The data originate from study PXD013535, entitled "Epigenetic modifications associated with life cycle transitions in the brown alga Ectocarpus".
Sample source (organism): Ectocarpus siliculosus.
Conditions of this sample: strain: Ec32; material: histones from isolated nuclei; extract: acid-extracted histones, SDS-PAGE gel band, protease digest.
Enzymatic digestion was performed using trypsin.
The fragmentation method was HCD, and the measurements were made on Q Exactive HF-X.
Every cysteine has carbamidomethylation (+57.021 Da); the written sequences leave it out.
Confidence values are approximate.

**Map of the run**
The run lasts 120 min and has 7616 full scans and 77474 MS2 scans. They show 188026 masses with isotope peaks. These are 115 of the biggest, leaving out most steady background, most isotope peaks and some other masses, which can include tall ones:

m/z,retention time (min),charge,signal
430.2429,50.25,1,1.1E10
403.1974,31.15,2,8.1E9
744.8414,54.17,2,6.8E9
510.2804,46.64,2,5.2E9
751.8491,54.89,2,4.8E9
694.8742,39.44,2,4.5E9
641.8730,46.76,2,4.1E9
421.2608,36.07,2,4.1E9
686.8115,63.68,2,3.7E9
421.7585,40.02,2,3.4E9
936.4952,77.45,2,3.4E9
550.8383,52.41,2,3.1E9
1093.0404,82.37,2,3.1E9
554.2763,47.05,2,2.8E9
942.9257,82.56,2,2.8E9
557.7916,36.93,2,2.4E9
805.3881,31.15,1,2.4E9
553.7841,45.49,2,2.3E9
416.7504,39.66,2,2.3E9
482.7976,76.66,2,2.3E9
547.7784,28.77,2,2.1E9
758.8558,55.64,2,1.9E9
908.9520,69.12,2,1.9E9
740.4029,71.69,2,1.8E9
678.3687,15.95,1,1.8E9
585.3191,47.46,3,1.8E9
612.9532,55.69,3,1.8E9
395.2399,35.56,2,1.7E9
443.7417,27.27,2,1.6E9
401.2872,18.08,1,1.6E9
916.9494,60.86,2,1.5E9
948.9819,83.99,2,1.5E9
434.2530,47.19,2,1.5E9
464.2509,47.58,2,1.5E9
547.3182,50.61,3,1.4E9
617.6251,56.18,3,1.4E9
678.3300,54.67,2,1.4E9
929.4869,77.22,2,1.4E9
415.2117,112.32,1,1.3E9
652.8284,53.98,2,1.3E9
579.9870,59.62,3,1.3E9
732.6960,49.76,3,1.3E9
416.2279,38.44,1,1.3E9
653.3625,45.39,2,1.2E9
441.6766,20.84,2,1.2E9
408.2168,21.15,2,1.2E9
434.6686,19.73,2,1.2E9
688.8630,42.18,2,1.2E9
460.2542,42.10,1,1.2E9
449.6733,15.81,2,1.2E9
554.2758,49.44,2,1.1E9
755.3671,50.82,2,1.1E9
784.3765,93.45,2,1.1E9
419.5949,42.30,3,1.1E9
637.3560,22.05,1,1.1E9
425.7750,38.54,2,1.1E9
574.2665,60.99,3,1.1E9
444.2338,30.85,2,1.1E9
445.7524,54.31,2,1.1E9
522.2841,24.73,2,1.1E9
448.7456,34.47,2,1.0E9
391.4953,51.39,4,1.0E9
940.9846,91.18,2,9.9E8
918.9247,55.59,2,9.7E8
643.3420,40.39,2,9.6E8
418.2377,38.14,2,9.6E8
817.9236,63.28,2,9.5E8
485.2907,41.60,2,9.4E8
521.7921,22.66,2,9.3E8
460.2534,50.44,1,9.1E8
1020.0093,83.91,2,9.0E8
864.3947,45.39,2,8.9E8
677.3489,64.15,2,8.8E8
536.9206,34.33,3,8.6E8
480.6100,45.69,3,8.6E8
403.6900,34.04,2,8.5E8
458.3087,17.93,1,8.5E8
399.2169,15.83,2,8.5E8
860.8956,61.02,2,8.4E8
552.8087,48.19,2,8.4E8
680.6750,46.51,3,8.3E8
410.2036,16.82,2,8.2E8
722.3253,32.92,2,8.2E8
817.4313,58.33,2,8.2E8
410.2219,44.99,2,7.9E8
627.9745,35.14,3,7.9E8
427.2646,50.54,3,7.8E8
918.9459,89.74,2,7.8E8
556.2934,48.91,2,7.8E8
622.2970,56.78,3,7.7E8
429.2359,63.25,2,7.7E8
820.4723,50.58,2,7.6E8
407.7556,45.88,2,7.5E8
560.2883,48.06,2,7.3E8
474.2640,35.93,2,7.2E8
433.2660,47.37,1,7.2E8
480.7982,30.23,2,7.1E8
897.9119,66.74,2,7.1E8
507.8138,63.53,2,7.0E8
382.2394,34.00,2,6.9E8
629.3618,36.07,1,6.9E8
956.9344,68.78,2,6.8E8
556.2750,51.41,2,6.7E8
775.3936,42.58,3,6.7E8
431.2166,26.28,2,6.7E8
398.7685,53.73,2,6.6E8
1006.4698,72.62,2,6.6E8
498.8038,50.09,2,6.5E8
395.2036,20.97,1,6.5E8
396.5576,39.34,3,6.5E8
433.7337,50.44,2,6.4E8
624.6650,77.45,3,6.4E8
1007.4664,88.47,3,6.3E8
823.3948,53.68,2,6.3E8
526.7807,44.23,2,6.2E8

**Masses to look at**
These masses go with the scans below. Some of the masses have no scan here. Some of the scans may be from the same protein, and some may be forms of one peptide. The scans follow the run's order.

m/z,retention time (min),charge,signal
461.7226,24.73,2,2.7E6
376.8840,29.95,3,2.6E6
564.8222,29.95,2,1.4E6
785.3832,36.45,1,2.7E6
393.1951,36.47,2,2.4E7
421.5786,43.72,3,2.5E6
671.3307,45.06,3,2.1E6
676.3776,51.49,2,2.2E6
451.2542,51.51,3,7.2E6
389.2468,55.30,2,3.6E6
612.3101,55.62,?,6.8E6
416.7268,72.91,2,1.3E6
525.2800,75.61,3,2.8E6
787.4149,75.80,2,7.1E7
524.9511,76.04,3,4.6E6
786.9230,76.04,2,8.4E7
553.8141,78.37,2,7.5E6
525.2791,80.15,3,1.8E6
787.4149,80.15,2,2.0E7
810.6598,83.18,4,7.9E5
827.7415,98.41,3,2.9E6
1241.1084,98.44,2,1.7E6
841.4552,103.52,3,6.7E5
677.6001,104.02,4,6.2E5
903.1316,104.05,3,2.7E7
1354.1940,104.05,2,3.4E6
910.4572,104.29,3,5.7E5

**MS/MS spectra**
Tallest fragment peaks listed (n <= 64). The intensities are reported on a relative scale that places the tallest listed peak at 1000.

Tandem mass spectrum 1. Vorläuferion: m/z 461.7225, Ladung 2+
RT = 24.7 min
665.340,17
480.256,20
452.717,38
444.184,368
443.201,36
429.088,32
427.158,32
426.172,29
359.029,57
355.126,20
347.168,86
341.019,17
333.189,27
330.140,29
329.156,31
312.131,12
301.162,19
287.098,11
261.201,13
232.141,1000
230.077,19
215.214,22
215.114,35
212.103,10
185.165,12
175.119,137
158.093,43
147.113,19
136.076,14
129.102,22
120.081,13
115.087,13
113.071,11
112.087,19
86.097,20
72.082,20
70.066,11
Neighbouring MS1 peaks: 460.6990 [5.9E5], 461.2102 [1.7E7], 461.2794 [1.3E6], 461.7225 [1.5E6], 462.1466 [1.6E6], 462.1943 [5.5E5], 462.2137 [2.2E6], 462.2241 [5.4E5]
Peak labels: [(112.087, "immonium R-17"), (120.081, "immonium F"), (158.093, "y1-17"), (175.119, "y1"), (333.189, "y3"), (355.126, "b3-17"), (452.717, "precursor-18^2"), (480.256, "y4"), (665.340, "y6")]
Rank 1: QENAFSAR
Confidence: 90%
Runners-up: none close
From: 5'-nucleotidase (Esi_0167_0081, D8LGH6)

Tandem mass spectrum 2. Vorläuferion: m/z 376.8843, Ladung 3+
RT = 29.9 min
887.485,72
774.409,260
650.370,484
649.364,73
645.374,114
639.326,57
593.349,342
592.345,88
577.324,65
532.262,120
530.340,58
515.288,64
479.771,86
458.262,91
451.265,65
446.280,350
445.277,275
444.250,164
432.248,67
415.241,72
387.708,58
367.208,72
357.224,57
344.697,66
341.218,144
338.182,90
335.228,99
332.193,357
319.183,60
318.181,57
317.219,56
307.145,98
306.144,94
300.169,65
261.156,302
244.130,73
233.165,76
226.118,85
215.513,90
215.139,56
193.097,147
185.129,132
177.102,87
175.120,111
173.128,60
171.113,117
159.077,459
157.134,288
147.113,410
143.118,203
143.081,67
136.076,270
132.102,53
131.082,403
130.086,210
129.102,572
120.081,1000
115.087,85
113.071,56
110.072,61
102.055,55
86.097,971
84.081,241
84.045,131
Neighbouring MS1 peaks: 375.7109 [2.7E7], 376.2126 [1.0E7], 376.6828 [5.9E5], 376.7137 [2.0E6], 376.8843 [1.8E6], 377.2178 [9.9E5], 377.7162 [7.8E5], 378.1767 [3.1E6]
Peak labels: [(84.045, "immonium E-18"), (84.081, "immonium K-17"), (86.097, "immonium L/I"), (102.055, "immonium E"), (129.102, "y1-18"), (130.086, "y1-17"), (143.118, "a2"), (147.113, "y1"), (171.113, "b2"), (387.708, "y6^2"), (444.250, "y7^2"), (479.771, "y8^2"), (515.288, "y9^2"), (530.340, "y4"), (645.374, "y5"), (774.409, "y6"), (887.485, "y7")]
Rank 1: VAALEDNLRK
Confidence: 99%
Runners-up: none close
From: 5'-nucleotidase (Esi_0167_0081, D8LGH6)
Probable co-eluting peptide: TGFLANK [z=2] - b2 159.077, y2 261.156, b3 306.144, y3 332.193, y4 445.277, y5 592.345, y6 649.364

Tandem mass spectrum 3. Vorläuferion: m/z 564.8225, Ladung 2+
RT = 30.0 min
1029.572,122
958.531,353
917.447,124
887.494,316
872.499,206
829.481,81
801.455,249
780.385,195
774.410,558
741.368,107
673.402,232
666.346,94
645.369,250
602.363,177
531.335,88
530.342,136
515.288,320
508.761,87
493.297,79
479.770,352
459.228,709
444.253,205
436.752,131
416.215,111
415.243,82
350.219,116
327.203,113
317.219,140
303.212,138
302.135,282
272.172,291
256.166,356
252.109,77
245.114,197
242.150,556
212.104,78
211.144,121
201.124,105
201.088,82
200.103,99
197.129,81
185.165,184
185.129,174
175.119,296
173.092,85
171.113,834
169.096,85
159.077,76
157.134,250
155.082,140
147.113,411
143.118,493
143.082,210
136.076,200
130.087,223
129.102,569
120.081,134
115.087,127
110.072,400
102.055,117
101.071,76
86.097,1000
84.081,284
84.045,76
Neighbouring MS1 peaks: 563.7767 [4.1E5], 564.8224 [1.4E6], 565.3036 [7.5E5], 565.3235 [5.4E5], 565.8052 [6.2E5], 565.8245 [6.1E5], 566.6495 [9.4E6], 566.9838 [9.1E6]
The same neutral mass as scan 2, at another charge and at about the same time. The peaks in common include that scan's y1, y4, y5, y6, y7, y7^2, y8^2 and y9^2.
Peak labels: [(84.045, "immonium E-18"), (84.081, "immonium K-17"), (86.097, "immonium L/I"), (102.055, "immonium E"), (115.087, "AA-28 internal"), (129.102, "y1-18"), (130.087, "y1-17"), (143.082, "AA internal"), (143.118, "a2"), (147.113, "y1"), (157.134, "AL-28 internal"), (171.113, "b2"), (185.129, "AL internal"), (242.150, "b3"), (256.166, "AAL internal"), (303.212, "y2"), (444.253, "y7^2"), (479.770, "y8^2"), (515.288, "y9^2"), (530.342, "y4"), (645.369, "y5"), (774.410, "y6"), (887.494, "y7"), (958.531, "y8"), (1029.572, "y9")]
Rank 1: VAALEDNLRK
Confidence: 99%
Runners-up: none close
From: 5'-nucleotidase (Esi_0167_0081, D8LGH6)

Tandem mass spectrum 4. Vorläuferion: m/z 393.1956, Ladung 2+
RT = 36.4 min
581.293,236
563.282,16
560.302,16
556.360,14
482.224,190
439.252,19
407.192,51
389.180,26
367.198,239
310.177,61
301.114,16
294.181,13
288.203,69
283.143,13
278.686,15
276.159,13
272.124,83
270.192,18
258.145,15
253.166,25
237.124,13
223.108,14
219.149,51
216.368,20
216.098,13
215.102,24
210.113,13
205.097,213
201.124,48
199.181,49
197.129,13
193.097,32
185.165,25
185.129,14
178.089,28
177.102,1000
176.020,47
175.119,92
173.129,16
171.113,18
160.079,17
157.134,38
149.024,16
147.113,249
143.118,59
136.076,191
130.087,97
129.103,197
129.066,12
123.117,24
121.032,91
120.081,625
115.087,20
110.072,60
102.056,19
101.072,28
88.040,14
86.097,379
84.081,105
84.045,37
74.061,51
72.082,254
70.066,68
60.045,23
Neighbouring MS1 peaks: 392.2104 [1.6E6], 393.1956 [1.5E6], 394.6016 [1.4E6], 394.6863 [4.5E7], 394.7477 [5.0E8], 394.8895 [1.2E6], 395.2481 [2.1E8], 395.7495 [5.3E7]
Peak labels: [(72.082, "immonium V"), (84.081, "immonium K-17"), (88.040, "immonium D"), (120.081, "immonium F"), (129.103, "y1-18"), (130.087, "y1-17"), (136.076, "immonium Y"), (147.113, "y1"), (177.102, "a2"), (205.097, "b2"), (215.102, "VD internal"), (272.124, "VDG internal"), (310.177, "y2"), (367.198, "y3"), (482.224, "y4"), (563.282, "y5-18"), (581.293, "y5")]
Rank 1: GFVDGYK
Confidence: 99%
Runners-up: none close
From: Uncharacterized protein (Esi_0012_0107, D8LDI8)

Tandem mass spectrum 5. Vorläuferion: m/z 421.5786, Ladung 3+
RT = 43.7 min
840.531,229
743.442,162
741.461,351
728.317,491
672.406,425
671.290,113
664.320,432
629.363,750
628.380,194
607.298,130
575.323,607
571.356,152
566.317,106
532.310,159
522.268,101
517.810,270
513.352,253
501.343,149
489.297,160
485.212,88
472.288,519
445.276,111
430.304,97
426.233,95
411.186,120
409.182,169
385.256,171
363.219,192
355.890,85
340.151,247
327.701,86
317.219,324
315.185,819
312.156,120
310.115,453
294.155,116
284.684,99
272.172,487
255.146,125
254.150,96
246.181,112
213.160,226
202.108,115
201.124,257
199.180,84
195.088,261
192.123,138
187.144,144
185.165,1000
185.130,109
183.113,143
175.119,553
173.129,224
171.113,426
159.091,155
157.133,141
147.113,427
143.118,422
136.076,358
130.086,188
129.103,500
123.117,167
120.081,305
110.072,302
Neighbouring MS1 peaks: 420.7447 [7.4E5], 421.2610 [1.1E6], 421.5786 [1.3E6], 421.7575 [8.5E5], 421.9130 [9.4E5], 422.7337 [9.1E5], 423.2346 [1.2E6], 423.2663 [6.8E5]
Peak labels: [(110.072, "immonium H"), (175.119, "y1"), (201.124, "a2"), (255.146, "y2-17"), (272.172, "y2"), (294.155, "GHV internal"), (310.115, "DGH internal"), (385.256, "y3"), (409.182, "DGHV internal"), (489.297, "y8^2"), (513.352, "y4"), (517.810, "y9^2"), (522.268, "b5"), (566.317, "y10-18^2"), (575.323, "y10^2"), (628.380, "y5"), (741.461, "y6"), (840.531, "y7")]
Rank 1: LDGHVLDKLPR
Confidence: 99%
Runners-up: none close
From: 5'-nucleotidase (Esi_0167_0081, D8LGH6)

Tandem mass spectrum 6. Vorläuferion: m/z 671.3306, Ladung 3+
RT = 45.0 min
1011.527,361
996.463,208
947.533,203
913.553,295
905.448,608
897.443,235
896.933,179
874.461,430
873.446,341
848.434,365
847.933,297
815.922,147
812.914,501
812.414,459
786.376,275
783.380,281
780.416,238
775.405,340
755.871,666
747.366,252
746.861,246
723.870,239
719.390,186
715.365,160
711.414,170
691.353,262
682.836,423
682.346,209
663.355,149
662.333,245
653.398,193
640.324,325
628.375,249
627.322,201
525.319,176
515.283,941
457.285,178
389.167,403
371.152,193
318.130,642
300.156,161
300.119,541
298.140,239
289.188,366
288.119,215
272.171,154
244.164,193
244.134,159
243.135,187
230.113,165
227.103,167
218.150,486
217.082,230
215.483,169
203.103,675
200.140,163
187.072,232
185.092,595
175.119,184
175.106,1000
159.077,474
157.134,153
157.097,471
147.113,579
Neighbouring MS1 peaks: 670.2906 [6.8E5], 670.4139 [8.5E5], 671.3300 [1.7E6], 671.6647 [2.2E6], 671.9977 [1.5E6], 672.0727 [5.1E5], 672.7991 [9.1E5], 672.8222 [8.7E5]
Peak labels: [(147.113, "y1"), (159.077, "DA-28 internal"), (175.106, "a2"), (185.092, "b2-18"), (187.072, "DA internal"), (200.140, "y2-18"), (203.103, "b2"), (217.082, "TD internal"), (218.150, "y2"), (227.103, "PE internal"), (243.135, "LE internal"), (288.119, "TDA internal"), (289.188, "y3"), (298.140, "PEA internal"), (300.119, "b3-18"), (300.156, "DAL internal"), (318.130, "b3"), (389.167, "b4"), (515.283, "y5"), (627.322, "y11^2"), (682.346, "y12-18^2"), (682.836, "y12-17^2"), (691.353, "y12^2"), (723.870, "y13-64^2"), (746.861, "y13-18^2"), (747.366, "y13-18^2 iso1"), (755.871, "y13^2"), (775.405, "y7"), (780.416, "y14-64^2"), (812.414, "y14^2"), (812.914, "y14^2 iso1"), (847.933, "y15^2"), (848.434, "y15^2 iso1"), (873.446, "y16-64^2"), (896.933, "y16-17^2"), (905.448, "y16^2"), (947.533, "y9-64"), (1011.527, "y9")]
Rank 1: TTDALEQNQHVM(+15.99)LPEAAK
Confidence: 99%
Runners-up: none close
From: 5'-nucleotidase (Esi_0167_0081, D8LGH6)

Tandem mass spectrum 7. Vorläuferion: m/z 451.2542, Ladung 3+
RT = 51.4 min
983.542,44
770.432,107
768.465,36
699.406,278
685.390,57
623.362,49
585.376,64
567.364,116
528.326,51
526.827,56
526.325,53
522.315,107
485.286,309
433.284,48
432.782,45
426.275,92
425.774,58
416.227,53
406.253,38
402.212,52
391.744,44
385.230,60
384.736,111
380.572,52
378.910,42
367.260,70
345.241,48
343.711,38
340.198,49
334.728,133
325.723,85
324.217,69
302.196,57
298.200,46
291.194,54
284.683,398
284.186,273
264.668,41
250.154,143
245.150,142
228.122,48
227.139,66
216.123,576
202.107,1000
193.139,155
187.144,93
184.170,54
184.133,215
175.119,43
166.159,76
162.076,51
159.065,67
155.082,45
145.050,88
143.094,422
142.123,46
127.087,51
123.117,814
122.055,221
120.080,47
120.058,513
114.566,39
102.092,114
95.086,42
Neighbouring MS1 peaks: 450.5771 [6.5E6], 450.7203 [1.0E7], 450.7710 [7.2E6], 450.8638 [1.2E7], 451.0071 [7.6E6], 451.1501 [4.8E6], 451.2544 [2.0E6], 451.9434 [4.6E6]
Peak labels: [(120.080, "immonium F"), (175.119, "y1"), (187.144, "a2"), (522.315, "y4"), (623.362, "y5"), (770.432, "y6"), (983.542, "y9")]
Rank 1: ITGPGGVFTPHLR
Confidence: 90%
Runners-up: none close
From: 5'-nucleotidase (Esi_0167_0081, D8LGH6)

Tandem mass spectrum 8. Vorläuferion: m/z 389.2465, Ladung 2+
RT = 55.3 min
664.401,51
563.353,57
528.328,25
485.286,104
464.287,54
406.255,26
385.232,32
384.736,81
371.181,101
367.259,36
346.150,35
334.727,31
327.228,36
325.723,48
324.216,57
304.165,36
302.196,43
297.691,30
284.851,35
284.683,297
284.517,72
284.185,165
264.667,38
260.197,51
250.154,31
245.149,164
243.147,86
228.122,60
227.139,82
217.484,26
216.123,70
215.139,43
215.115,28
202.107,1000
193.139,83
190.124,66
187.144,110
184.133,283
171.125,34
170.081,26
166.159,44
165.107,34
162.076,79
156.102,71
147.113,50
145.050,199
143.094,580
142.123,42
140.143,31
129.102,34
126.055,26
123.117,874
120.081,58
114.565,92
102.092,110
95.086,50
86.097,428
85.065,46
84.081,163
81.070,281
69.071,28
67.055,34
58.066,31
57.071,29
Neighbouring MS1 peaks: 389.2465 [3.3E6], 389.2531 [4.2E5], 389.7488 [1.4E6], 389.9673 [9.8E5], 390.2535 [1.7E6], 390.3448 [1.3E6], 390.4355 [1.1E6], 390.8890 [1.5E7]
Peak labels: [(84.081, "immonium K-17"), (86.097, "immonium L/I"), (120.081, "immonium F"), (129.102, "y1-18"), (147.113, "y1"), (187.144, "a2"), (215.139, "b2"), (260.197, "y2"), (464.287, "y4"), (563.353, "y5"), (664.401, "y6")]
Rank 1: ITVGFLK
Confidence: 90%
Runners-up: none close
From: 5'-nucleotidase (Esi_0167_0081, D8LGH6)

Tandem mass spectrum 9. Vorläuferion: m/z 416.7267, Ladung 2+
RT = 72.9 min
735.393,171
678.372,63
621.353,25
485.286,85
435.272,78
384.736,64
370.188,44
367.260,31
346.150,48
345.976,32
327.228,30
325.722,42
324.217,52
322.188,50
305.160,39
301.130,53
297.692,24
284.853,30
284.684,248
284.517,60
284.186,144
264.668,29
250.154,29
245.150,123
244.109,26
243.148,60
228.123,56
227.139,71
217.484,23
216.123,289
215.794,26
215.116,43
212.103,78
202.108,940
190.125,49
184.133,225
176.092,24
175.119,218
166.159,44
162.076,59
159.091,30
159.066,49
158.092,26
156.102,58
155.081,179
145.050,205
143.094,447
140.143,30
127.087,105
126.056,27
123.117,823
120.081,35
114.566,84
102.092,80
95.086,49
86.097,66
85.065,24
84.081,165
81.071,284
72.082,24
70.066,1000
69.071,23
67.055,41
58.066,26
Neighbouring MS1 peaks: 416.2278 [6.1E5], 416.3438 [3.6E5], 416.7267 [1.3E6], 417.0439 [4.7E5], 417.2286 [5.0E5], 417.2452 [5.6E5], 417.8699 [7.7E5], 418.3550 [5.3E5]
Peak labels: [(70.066, "immonium P"), (86.097, "immonium L/I"), (120.081, "immonium F"), (127.087, "a2"), (155.081, "b2"), (158.092, "y1-17"), (159.091, "immonium W"), (175.119, "y1"), (212.103, "b3"), (305.160, "y2-17"), (322.188, "y2"), (435.272, "y3"), (621.353, "y4"), (678.372, "y5")]
Rank 1: GPGWLFR
Confidence: 98%
Runners-up: none close
From: 5'-nucleotidase (Esi_0167_0081, D8LGH6)

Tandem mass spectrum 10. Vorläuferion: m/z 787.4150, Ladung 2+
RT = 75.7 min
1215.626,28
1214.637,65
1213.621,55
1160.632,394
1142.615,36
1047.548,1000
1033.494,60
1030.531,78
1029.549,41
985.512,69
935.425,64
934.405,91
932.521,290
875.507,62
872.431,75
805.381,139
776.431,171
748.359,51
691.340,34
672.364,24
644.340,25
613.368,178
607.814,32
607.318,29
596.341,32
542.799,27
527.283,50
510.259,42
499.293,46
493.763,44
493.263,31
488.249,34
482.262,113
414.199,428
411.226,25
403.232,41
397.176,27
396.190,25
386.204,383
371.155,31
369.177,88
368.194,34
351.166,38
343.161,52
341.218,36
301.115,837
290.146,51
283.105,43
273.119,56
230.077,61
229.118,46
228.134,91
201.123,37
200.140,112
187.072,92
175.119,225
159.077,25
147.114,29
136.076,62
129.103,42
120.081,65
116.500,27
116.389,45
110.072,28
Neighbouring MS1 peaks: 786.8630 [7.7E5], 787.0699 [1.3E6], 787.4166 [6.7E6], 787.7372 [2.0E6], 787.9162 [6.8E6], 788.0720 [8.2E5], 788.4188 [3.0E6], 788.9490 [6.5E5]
Peak labels: [(136.076, "immonium Y"), (159.077, "a2"), (175.119, "y1"), (187.072, "b2"), (200.140, "NL-28 internal"), (201.123, "IN(+0.98)-28 internal"), (228.134, "NL internal"), (229.118, "IN(+0.98) internal"), (230.077, "DN internal"), (273.119, "a3"), (283.105, "b3-18"), (290.146, "y2"), (301.115, "b3"), (341.218, "NLI internal"), (343.161, "DNL internal"), (386.204, "y3-17"), (396.190, "b4-18"), (397.176, "b4-17"), (403.232, "y3"), (414.199, "b4"), (499.293, "y4-17"), (510.259, "b5-17"), (527.283, "b5"), (596.341, "y5-17"), (613.368, "y5"), (776.431, "y6"), (875.507, "y7"), (932.521, "y8"), (1030.531, "y9-17"), (1047.548, "y9"), (1142.615, "y10-18"), (1160.632, "y10")]
Rank 1: ADNLIN(+0.98)GVYPIIDR
Confidence: 99%
Runners-up: none close
From: Uncharacterized protein (Esi_0012_0107, D8LDI8)

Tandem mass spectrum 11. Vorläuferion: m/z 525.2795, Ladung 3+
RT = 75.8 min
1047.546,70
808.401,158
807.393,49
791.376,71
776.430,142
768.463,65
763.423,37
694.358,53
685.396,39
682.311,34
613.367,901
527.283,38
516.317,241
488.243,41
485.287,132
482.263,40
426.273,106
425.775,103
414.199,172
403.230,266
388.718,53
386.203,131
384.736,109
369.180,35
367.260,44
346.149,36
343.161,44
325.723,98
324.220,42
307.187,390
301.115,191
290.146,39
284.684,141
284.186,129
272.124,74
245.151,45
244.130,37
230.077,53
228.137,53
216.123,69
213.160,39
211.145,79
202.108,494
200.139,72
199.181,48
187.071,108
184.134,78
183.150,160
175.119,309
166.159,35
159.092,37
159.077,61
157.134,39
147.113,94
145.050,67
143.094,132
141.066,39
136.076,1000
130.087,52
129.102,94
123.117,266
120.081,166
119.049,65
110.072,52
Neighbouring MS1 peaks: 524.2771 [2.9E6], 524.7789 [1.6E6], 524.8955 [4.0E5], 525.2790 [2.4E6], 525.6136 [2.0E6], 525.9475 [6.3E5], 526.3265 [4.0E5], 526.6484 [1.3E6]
Same neutral mass as scan 10, in a different charge state and at about the same time. Recurring here: that scan's b4, b5, y1, y2, y3, y5, y6 and y9.
Peak labels: [(136.076, "immonium Y"), (159.077, "a2"), (175.119, "y1"), (183.150, "PI-28 internal"), (187.071, "b2"), (211.145, "PI internal"), (230.077, "DN internal"), (272.124, "N(+0.98)GV internal"), (290.146, "y2"), (301.115, "b3"), (307.187, "y5^2"), (343.161, "DNL internal"), (386.203, "y3-17"), (388.718, "y6^2"), (403.230, "y3"), (414.199, "b4"), (516.317, "y4"), (527.283, "b5"), (613.367, "y5"), (682.311, "b7-17"), (776.430, "y6"), (1047.546, "y9")]
Rank 1: ADNLIN(+0.98)GVYPIIDR
Confidence: 95%
Runners-up: none close
From: Uncharacterized protein (Esi_0012_0107, D8LDI8)

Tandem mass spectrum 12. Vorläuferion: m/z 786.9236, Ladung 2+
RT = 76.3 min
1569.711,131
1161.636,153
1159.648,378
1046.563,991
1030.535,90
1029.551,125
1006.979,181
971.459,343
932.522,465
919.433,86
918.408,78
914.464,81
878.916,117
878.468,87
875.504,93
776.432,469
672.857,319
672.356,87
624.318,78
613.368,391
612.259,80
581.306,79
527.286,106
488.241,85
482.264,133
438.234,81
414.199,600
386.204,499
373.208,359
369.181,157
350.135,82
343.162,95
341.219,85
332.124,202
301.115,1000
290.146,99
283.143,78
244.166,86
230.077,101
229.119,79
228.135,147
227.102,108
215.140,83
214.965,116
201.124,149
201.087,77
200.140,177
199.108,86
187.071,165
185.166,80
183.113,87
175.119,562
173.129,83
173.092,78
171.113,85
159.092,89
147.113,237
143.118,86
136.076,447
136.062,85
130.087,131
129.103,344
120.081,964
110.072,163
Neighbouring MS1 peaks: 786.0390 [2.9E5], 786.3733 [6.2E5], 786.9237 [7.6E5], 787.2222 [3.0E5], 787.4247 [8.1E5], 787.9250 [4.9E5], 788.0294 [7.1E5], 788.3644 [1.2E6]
Relative to scan 10, this peptide measures about 0.98 Da lighter. Recurring here: that scan's b4, b5, y1, y2, y5, y6, y7 and y8. Moved by the same mass: that scan's y9 to 1046.563, y10 to 1159.648.
Peak labels: [(136.076, "immonium Y"), (175.119, "y1"), (187.071, "b2"), (200.140, "NL-28 internal"), (201.124, "ID-28 internal"), (228.135, "NL internal"), (229.119, "ID internal"), (230.077, "DN internal"), (290.146, "y2"), (301.115, "b3"), (341.219, "NLI internal"), (343.162, "DNL internal"), (386.204, "y3-17"), (414.199, "b4"), (527.286, "b5"), (613.368, "y5"), (776.432, "y6"), (875.504, "y7"), (932.522, "y8"), (1046.563, "y9"), (1159.648, "y10")]
Rank 1: ADNLINGVYPIIDR
Confidence: 99%
Runners-up: none close
From: Uncharacterized protein (Esi_0012_0107, D8LDI8)

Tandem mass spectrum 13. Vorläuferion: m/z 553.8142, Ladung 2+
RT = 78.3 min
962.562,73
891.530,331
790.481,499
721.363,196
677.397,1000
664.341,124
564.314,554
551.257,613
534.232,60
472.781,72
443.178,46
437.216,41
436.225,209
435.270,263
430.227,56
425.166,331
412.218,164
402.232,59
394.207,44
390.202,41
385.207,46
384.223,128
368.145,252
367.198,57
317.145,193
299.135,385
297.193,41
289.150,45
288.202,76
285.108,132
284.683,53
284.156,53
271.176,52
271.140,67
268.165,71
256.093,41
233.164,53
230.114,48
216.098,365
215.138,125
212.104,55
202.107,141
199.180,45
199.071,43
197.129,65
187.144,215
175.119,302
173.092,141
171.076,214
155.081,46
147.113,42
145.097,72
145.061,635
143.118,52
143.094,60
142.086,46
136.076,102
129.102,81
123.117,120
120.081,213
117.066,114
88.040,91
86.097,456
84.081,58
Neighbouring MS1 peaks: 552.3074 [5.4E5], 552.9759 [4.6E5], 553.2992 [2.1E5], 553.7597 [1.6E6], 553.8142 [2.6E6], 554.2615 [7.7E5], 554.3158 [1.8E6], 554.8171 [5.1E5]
Peak labels: [(86.097, "immonium L/I"), (117.066, "a2"), (120.081, "immonium F"), (145.061, "b2"), (145.097, "AT-28 internal"), (155.081, "AT-18 internal"), (173.092, "AT internal"), (175.119, "y1"), (187.144, "TL-28 internal"), (197.129, "TL-18 internal"), (212.104, "GAT-18 internal"), (215.138, "TL internal"), (216.098, "b3"), (230.114, "GAT internal"), (271.176, "y2-17"), (288.202, "y2"), (289.150, "a4"), (299.135, "b4-18"), (317.145, "b4"), (390.202, "LEF internal"), (402.232, "a5"), (412.218, "b5-18"), (430.227, "b5"), (435.270, "y3"), (472.781, "y8-18^2"), (564.314, "y4"), (677.397, "y5"), (790.481, "y6"), (891.530, "y7"), (962.562, "y8")]
Rank 1: SGATLLEFLR
Confidence: 99%
Runners-up: none close
From: 5'-nucleotidase (Esi_0167_0081, D8LGH6)

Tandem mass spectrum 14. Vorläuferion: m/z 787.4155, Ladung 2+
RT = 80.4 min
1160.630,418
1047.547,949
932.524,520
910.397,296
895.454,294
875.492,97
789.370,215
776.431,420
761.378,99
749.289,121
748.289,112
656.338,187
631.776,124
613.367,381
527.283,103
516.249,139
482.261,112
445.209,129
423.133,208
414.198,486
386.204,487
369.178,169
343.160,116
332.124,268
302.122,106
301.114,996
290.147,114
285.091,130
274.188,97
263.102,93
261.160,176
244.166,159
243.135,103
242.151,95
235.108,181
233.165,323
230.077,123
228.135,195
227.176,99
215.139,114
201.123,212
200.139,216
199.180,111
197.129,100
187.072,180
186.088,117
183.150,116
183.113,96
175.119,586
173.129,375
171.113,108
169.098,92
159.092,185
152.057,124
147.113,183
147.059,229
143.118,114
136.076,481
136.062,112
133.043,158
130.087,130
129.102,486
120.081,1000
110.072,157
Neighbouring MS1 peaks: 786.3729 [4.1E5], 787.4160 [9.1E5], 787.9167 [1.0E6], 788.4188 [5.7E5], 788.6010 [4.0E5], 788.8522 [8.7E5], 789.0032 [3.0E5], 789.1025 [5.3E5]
Same neutral mass as scan 11, in a different charge state, but 5 min later. The peaks in common include that scan's b3, b4, b5, y1, y2, y5, y6 and y9.
Peak labels: [(136.076, "immonium Y"), (175.119, "y1"), (187.072, "b2"), (199.180, "LI-28 internal"), (200.139, "NL-28 internal"), (227.176, "LI internal"), (228.135, "NL internal"), (230.077, "DN internal"), (290.147, "y2"), (301.114, "b3"), (343.160, "DNL internal"), (386.204, "y3-17"), (414.198, "b4"), (527.283, "b5"), (613.367, "y5"), (776.431, "y6"), (875.492, "y7"), (932.524, "y8"), (1047.547, "y9"), (1160.630, "y10")]
Rank 1: ADNLIN(+0.98)GVYPIIDR
Confidence: 99%
Runners-up: none close
From: Uncharacterized protein (Esi_0012_0107, D8LDI8)

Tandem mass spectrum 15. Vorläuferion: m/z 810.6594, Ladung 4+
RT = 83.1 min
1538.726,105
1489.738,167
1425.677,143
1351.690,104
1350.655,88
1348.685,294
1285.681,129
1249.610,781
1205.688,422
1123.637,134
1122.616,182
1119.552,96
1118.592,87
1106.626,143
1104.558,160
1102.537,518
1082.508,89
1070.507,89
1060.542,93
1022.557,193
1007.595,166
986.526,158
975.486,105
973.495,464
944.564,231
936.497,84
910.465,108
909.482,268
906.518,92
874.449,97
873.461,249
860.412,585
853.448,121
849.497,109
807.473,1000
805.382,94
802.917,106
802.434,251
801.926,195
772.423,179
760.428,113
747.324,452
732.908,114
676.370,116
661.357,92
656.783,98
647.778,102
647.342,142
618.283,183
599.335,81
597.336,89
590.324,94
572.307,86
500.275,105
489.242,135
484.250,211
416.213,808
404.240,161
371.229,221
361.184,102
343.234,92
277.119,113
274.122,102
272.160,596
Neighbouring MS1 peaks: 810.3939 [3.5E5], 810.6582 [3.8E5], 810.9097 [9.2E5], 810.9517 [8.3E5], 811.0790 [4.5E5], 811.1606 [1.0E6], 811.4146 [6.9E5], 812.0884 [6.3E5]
Peak labels: [(404.240, "y7^2"), (484.250, "y4"), (597.336, "y5"), (807.473, "y7"), (973.495, "y17-18^2"), (1007.595, "y9"), (1122.616, "y10"), (1285.681, "y11"), (1489.738, "y13")]
Rank 1: LVANFFRPDDTM(+15.99)TIIGM(+15.99)YDTVPLIHEAK
Confidence: 90%
Runners-up: none close
From: 5'-nucleotidase (Esi_0167_0081, D8LGH6)
Probable co-eluting peptide: TGIVFEILEEQGER [z=2] - b3 272.160, y3 361.184, b4 371.229, y4 489.242, y5 618.283, b6 647.342, y6 747.324, b7 760.428, y7 860.412, y9 1102.537, y10 1249.610

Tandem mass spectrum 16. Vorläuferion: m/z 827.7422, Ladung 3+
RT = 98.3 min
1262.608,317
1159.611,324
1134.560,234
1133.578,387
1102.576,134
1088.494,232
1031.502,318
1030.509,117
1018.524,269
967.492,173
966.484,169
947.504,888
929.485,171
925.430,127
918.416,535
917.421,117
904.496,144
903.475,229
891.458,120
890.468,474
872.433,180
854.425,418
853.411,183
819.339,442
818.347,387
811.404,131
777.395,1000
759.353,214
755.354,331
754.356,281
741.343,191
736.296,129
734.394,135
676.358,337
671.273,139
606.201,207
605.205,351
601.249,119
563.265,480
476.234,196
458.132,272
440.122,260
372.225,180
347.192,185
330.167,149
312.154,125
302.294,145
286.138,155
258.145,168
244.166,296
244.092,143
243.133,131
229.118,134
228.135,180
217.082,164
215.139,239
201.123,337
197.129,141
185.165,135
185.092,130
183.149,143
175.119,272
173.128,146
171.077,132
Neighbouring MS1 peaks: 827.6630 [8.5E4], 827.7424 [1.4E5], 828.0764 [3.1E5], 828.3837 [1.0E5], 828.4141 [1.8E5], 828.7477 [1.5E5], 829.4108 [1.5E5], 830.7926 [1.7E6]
Peak labels: [(185.092, "b2-18"), (244.092, "DAG internal"), (258.145, "y2-18"), (286.138, "b3-18"), (330.167, "y3-17"), (347.192, "y3"), (476.234, "y4"), (563.265, "y5"), (676.358, "y6"), (759.353, "b8-18"), (777.395, "y7"), (872.433, "b9-18"), (890.468, "y8"), (929.485, "y9-18"), (947.504, "y9"), (1018.524, "y10"), (1088.494, "b11-18"), (1133.578, "y11"), (1262.608, "y12")]
Rank 1: TTTSESGLLSELEDAGLTLSEAEK
Confidence: 90%
Runners-up: none close
From: Uncharacterized protein (Esi_0012_0107, D8LDI8)

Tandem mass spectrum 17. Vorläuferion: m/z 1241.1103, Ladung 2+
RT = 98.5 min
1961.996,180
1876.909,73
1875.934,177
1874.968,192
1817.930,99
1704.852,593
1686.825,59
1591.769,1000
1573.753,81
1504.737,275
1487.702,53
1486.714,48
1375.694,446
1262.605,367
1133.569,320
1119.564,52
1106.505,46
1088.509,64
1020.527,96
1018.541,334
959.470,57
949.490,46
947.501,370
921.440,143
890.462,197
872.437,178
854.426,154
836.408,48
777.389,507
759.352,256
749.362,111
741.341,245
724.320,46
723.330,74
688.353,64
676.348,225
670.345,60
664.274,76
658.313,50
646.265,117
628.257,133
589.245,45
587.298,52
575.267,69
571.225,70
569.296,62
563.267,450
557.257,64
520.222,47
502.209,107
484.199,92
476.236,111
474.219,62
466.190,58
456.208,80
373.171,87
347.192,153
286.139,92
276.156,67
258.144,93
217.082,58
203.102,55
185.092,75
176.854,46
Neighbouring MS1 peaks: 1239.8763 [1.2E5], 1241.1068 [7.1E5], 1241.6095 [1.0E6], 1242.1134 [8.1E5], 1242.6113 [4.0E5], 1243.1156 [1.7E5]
Same neutral mass as scan 16, in a different charge state and at about the same time. Shared peaks include that scan's y4, y5, y6, y7, y9, y10, y11 and y12.
Peak labels: [(185.092, "b2-18"), (203.102, "b2"), (217.082, "SE internal"), (258.144, "y2-18"), (276.156, "y2"), (286.139, "b3-18"), (347.192, "y3"), (373.171, "b4-18"), (476.236, "y4"), (502.209, "b5-18"), (520.222, "b5"), (563.267, "y5"), (589.245, "b6-18"), (646.265, "b7-18"), (664.274, "b7"), (676.348, "y6"), (688.353, "y13^2"), (759.352, "b8-18"), (777.389, "y7"), (872.437, "b9-18"), (890.462, "b9"), (947.501, "y9"), (959.470, "b10-18"), (1018.541, "y10"), (1088.509, "b11-18"), (1106.505, "b11"), (1133.569, "y11"), (1262.605, "y12"), (1375.694, "y13"), (1486.714, "y14-18"), (1487.702, "y14-17"), (1504.737, "y14"), (1591.769, "y15"), (1686.825, "b17-18"), (1704.852, "y16"), (1817.930, "y17"), (1874.968, "y18"), (1961.996, "y19")]
Rank 1: TTTSESGLLSELEDAGLTLSEAEK
Confidence: 99%
Runners-up: none close
From: Uncharacterized protein (Esi_0012_0107, D8LDI8)

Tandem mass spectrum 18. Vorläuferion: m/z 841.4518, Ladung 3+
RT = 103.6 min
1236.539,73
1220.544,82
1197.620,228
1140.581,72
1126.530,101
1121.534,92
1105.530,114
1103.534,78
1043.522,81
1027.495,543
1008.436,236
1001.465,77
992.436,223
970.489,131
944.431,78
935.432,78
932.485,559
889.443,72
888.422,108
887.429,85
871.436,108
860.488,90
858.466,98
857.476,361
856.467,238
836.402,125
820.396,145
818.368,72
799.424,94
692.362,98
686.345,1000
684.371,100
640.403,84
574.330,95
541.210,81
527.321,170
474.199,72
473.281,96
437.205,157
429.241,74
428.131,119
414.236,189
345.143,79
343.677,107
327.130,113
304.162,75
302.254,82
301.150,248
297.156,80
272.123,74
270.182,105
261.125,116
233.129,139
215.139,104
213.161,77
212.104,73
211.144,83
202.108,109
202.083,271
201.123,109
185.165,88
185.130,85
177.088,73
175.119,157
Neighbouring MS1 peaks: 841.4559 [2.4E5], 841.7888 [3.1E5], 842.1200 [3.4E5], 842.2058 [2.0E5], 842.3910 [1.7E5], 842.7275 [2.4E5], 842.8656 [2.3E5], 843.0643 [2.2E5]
Peak labels: [(175.119, "y1"), (202.083, "b2"), (301.150, "b3"), (304.162, "y2"), (343.677, "y6^2"), (414.236, "b4"), (527.321, "b5"), (640.403, "b6"), (686.345, "y6"), (799.424, "y7"), (970.489, "y9"), (1197.620, "y12")]
Rank 1: SNVLLLGAELSDIGLGNGLPGVEER
Confidence: 99%
Runners-up: none close
From: 5'-nucleotidase (Esi_0167_0081, D8LGH6)
Probable co-eluting peptide: GM(+15.99)PTSLWVSTTQDLGDDMTANLR [z=3] - y4 473.281, y5 574.330, y7 820.396, y8 935.432, y10 1105.530

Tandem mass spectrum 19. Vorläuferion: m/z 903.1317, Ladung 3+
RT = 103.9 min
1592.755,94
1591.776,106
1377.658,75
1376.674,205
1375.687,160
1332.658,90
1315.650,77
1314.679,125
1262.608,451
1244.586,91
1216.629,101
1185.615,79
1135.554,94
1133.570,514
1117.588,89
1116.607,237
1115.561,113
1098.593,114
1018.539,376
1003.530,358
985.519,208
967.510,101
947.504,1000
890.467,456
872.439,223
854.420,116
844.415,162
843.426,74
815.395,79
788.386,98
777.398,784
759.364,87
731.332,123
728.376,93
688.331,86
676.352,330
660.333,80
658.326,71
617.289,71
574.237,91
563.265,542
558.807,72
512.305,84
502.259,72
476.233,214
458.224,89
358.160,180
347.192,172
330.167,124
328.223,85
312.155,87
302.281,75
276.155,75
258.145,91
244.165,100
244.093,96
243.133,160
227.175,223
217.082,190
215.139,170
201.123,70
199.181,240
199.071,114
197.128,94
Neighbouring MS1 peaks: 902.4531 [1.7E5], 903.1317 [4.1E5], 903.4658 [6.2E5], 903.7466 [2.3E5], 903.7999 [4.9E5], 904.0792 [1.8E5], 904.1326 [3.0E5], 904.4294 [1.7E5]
Relative to scan 17, this peptide measures about 226.17 Da heavier. Recurring here: that scan's y6, y7, y9, y10, y11, y12, y13 and y15. Moved by the same mass: that scan's b9 to 1116.607 (b11 here).
Peak labels: [(197.128, "LT-18 internal"), (199.071, "SE-18 internal"), (199.181, "a2"), (201.123, "LS internal"), (215.139, "LT internal"), (217.082, "SE internal"), (227.175, "b2"), (243.133, "EL internal"), (244.093, "DAG internal"), (258.145, "y2-18"), (276.155, "y2"), (328.223, "b3"), (330.167, "y3-17"), (347.192, "y3"), (358.160, "LED internal"), (458.224, "y4-18"), (476.233, "y4"), (512.305, "b5-18"), (563.265, "y5"), (676.352, "y6"), (728.376, "b7-18"), (777.398, "y7"), (844.415, "y16-17^2"), (872.439, "b9-18"), (947.504, "y9"), (985.519, "b10-18"), (1003.530, "b10"), (1018.539, "y10"), (1098.593, "b11-18"), (1115.561, "y11-18"), (1116.607, "b11"), (1133.570, "y11"), (1262.608, "y12"), (1314.679, "b13-18"), (1375.687, "y13"), (1591.776, "y15")]
Rank 1: ILTTTSESGLLSELEDAGLTLSEAEK
Confidence: 99%
Runners-up: none close
From: Uncharacterized protein (Esi_0012_0107, D8LDI8)

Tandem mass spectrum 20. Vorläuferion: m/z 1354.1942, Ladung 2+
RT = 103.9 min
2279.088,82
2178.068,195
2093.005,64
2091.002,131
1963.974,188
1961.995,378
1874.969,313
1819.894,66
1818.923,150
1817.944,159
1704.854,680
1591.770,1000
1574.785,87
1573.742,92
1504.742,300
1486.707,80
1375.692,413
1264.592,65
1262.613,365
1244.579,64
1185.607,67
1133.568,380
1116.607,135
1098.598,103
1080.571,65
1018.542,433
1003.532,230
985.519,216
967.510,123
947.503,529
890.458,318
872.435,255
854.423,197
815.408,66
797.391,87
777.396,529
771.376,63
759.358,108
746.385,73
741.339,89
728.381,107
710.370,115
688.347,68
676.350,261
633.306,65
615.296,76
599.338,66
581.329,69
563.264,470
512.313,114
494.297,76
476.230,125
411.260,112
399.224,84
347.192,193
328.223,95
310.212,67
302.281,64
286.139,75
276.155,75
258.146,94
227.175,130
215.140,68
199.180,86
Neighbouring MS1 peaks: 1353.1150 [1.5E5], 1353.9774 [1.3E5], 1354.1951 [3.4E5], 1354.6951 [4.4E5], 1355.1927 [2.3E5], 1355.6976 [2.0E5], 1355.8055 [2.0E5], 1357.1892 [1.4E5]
Same neutral mass as scan 19, at another charge and at about the same time. Recurring here: that scan's y6, y7, y9, y10, y11, y12, y13 and y15.
Peak labels: [(199.180, "a2"), (215.140, "LT internal"), (227.175, "b2"), (258.146, "y2-18"), (276.155, "y2"), (310.212, "b3-18"), (328.223, "b3"), (347.192, "y3"), (411.260, "b4-18"), (476.230, "y4"), (512.313, "b5-18"), (563.264, "y5"), (599.338, "b6-18"), (676.350, "y6"), (688.347, "y13^2"), (728.381, "b7-18"), (746.385, "b7"), (777.396, "y7"), (815.408, "b8-18"), (872.435, "b9-18"), (890.458, "b9"), (947.503, "y9"), (985.519, "b10-18"), (1003.532, "b10"), (1018.542, "y10"), (1098.598, "b11-18"), (1116.607, "b11"), (1133.568, "y11"), (1244.579, "y12-18"), (1262.613, "y12"), (1375.692, "y13"), (1486.707, "y14-18"), (1504.742, "y14"), (1573.742, "y15-18"), (1591.770, "y15"), (1704.854, "y16"), (1817.944, "y17"), (1874.969, "y18"), (1961.995, "y19"), (2091.002, "y20"), (2178.068, "y21"), (2279.088, "y22")]
Rank 1: ILTTTSESGLLSELEDAGLTLSEAEK
Confidence: 99%
Runners-up: none close
From: Uncharacterized protein (Esi_0012_0107, D8LDI8)

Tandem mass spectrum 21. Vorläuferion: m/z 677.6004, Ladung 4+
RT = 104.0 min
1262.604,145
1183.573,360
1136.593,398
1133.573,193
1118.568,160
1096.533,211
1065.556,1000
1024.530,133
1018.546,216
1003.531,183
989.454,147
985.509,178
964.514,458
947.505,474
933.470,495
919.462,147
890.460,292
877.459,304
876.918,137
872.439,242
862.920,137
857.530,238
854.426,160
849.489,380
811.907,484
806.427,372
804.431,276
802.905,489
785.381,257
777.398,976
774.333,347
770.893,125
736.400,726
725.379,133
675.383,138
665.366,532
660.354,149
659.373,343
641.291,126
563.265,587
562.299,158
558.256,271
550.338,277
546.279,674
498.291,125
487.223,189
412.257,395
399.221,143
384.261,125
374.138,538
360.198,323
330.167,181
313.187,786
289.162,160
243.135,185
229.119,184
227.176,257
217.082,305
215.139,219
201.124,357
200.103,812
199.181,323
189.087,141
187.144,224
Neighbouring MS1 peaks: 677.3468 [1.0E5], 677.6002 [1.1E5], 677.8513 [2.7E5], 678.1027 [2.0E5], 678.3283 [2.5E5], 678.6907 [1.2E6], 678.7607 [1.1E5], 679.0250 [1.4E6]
The same neutral mass as scan 19, at another charge and at about the same time. Shared peaks include scan 19's b2, b10, y5, y7, y9, y10, y11 and y12.
Peak labels: [(199.181, "a2"), (227.176, "b2"), (330.167, "y3-17"), (563.265, "y5"), (777.398, "y7"), (872.439, "b9-18"), (890.460, "b9"), (947.505, "y9"), (985.509, "b10-18"), (1003.531, "b10"), (1018.546, "y10"), (1133.573, "y11"), (1262.604, "y12")]
Rank 1: ILTTTSESGLLSELEDAGLTLSEAEK
Confidence: 90%
Runners-up: none close
From: Uncharacterized protein (Esi_0012_0107, D8LDI8)
Probable co-eluting peptide: ATSYEEICAAIK [z=2] - y5 562.299, y6 675.383, y7 804.431, y8 933.470, y9 1096.533, y10 1183.573

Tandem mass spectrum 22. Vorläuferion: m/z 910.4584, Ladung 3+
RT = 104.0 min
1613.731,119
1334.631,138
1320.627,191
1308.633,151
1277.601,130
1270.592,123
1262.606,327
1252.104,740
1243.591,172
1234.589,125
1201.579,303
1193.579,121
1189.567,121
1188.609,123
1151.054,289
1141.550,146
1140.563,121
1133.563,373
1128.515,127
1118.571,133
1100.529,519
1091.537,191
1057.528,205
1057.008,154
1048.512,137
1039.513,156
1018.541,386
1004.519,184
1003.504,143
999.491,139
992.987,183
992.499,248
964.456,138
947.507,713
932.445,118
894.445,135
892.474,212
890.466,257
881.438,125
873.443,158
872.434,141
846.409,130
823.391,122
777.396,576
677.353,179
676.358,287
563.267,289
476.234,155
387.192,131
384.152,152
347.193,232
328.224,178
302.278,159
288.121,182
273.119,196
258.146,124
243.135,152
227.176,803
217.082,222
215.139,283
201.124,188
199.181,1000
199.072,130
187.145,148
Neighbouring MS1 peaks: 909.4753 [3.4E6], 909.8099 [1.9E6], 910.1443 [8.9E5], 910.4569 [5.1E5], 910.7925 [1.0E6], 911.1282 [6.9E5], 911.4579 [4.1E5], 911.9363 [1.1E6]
Compared with scan 20, this peptide measures about 21.98 Da heavier. Shared peaks include scan 20's y4, y5, y6, y7, y9, y10, y11 and y12. Moved by the same mass: scan 20's y15 to 1613.731.
Peak labels: [(187.145, "LT-28 internal"), (199.072, "SE-18 internal"), (199.181, "a2"), (201.124, "LS internal"), (215.139, "LT internal"), (217.082, "SE internal"), (227.176, "b2"), (243.135, "LE internal"), (258.146, "y2-18"), (288.121, "SEA internal"), (328.224, "b3"), (347.193, "y3"), (476.234, "y4"), (563.267, "y5"), (676.358, "y6"), (777.396, "y7"), (872.434, "b9-18"), (873.443, "y8-17"), (890.466, "y8"), (947.507, "y9"), (992.499, "y19^2"), (1018.541, "y10"), (1048.512, "y20-17^2"), (1057.008, "y20^2"), (1091.537, "y21-18^2"), (1100.529, "y21^2"), (1133.563, "y11"), (1151.054, "y22^2"), (1201.579, "y23^2"), (1243.591, "y24-17^2"), (1252.104, "y24^2"), (1262.606, "y12"), (1308.633, "y25^2"), (1613.731, "y15")]
Rank 1: ILTTTSESGLLSELEDAGLTLSEAEK and a sodium ion in place of a proton (+21.982 Da), position not fixed by the fragments
Confidence: 90%
Runners-up: none close
From: Uncharacterized protein (Esi_0012_0107, D8LDI8)

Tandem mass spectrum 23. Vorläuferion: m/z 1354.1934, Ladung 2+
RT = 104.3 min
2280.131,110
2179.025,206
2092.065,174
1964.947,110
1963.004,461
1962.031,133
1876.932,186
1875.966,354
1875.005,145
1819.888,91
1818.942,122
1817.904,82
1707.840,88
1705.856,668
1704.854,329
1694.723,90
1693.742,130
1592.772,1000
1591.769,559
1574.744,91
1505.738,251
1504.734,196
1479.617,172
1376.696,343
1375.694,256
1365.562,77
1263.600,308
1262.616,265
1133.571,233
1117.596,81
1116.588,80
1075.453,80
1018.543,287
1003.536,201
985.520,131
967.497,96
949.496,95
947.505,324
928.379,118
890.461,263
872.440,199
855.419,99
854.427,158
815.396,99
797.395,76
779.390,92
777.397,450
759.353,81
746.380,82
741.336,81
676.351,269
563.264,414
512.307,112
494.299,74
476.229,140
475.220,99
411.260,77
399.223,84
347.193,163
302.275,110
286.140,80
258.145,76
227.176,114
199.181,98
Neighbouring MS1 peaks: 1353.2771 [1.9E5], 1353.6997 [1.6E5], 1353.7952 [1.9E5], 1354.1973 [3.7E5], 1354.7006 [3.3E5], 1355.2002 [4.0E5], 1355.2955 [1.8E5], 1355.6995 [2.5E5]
The same neutral mass as scan 21, in a different charge state and at about the same time. Recurring here: that scan's b2, b10, y5, y7, y9, y10, y11 and y12.
Peak labels: [(199.181, "a2"), (227.176, "b2"), (258.145, "y2-18"), (347.193, "y3"), (411.260, "b4-18"), (476.229, "y4"), (512.307, "b5-18"), (563.264, "y5"), (676.351, "y6"), (777.397, "y7"), (872.440, "b9-18"), (947.505, "y9"), (985.520, "b10-18"), (1003.536, "b10"), (1018.543, "y10"), (1133.571, "y11"), (1262.616, "y12"), (1375.694, "y13"), (1376.696, "y13 iso1"), (1504.734, "y14"), (1505.738, "y14 iso1"), (1574.744, "y15-17"), (1591.769, "y15"), (1592.772, "y15 iso1"), (1704.854, "y16"), (1705.856, "y16 iso1"), (1817.904, "b18")]
Rank 1: ILTTTSESGLLSELEDAGLTLSEAEK
Confidence: 99%
Runners-up: none close
From: Uncharacterized protein (Esi_0012_0107, D8LDI8)

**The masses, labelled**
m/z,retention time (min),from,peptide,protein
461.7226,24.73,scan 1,QENAFSAR,5'-nucleotidase (D8LGH6)
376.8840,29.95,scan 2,VAALEDNLRK,5'-nucleotidase (D8LGH6)
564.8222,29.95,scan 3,VAALEDNLRK,5'-nucleotidase (D8LGH6)
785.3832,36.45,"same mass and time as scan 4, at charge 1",GFVDGYK,Uncharacterized protein (D8LDI8)
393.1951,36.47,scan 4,GFVDGYK,Uncharacterized protein (D8LDI8)
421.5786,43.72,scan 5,LDGHVLDKLPR,5'-nucleotidase (D8LGH6)
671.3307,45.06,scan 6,TTDALEQNQHVM(+15.99)LPEAAK,5'-nucleotidase (D8LGH6)
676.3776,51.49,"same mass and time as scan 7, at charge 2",ITGPGGVFTPHLR,5'-nucleotidase (D8LGH6)
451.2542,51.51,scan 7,ITGPGGVFTPHLR,5'-nucleotidase (D8LGH6)
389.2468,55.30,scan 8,ITVGFLK,5'-nucleotidase (D8LGH6)
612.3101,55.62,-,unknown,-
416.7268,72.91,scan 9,GPGWLFR,5'-nucleotidase (D8LGH6)
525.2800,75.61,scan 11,ADNLIN(+0.98)GVYPIIDR,Uncharacterized protein (D8LDI8)
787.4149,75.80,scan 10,ADNLIN(+0.98)GVYPIIDR,Uncharacterized protein (D8LDI8)
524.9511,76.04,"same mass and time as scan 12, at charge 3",ADNLINGVYPIIDR,Uncharacterized protein (D8LDI8)
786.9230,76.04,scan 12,ADNLINGVYPIIDR,Uncharacterized protein (D8LDI8)
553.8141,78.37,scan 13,SGATLLEFLR,5'-nucleotidase (D8LGH6)
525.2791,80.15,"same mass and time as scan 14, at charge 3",ADNLIN(+0.98)GVYPIIDR,Uncharacterized protein (D8LDI8)
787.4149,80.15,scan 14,ADNLIN(+0.98)GVYPIIDR,Uncharacterized protein (D8LDI8)
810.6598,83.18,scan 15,LVANFFRPDDTM(+15.99)TIIGM(+15.99)YDTVPLIHEAK,5'-nucleotidase (D8LGH6)
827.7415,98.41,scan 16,TTTSESGLLSELEDAGLTLSEAEK,Uncharacterized protein (D8LDI8)
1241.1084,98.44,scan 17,TTTSESGLLSELEDAGLTLSEAEK,Uncharacterized protein (D8LDI8)
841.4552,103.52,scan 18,SNVLLLGAELSDIGLGNGLPGVEER,5'-nucleotidase (D8LGH6)
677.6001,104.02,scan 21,ILTTTSESGLLSELEDAGLTLSEAEK,Uncharacterized protein (D8LDI8)
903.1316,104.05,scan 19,ILTTTSESGLLSELEDAGLTLSEAEK,Uncharacterized protein (D8LDI8)
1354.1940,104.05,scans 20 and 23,ILTTTSESGLLSELEDAGLTLSEAEK,Uncharacterized protein (D8LDI8)
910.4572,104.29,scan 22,ILTTTSESGLLSELEDAGLTLSEAEK with a sodium ion in place of a proton (+21.982 Da); the site is not settled,Uncharacterized protein (D8LDI8)

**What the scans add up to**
- Scans 1, 2, 3, 5, 6, 7, 8, 9, 13, 15 and 18: 10 peptides of 5'-nucleotidase (Esi_0167_0081, D8LGH6). These scans cover residues 49-55, 191-208, 234-243, 312-352, 354-363 and 367-417 of its 444 residues.
- Scans 4, 10, 11, 12, 14, 16, 17, 19, 20, 21, 22 and 23: 4 peptides of Uncharacterized protein (Esi_0012_0107, D8LDI8). These scans cover residues 75-95 and 101-126 of its 296 residues.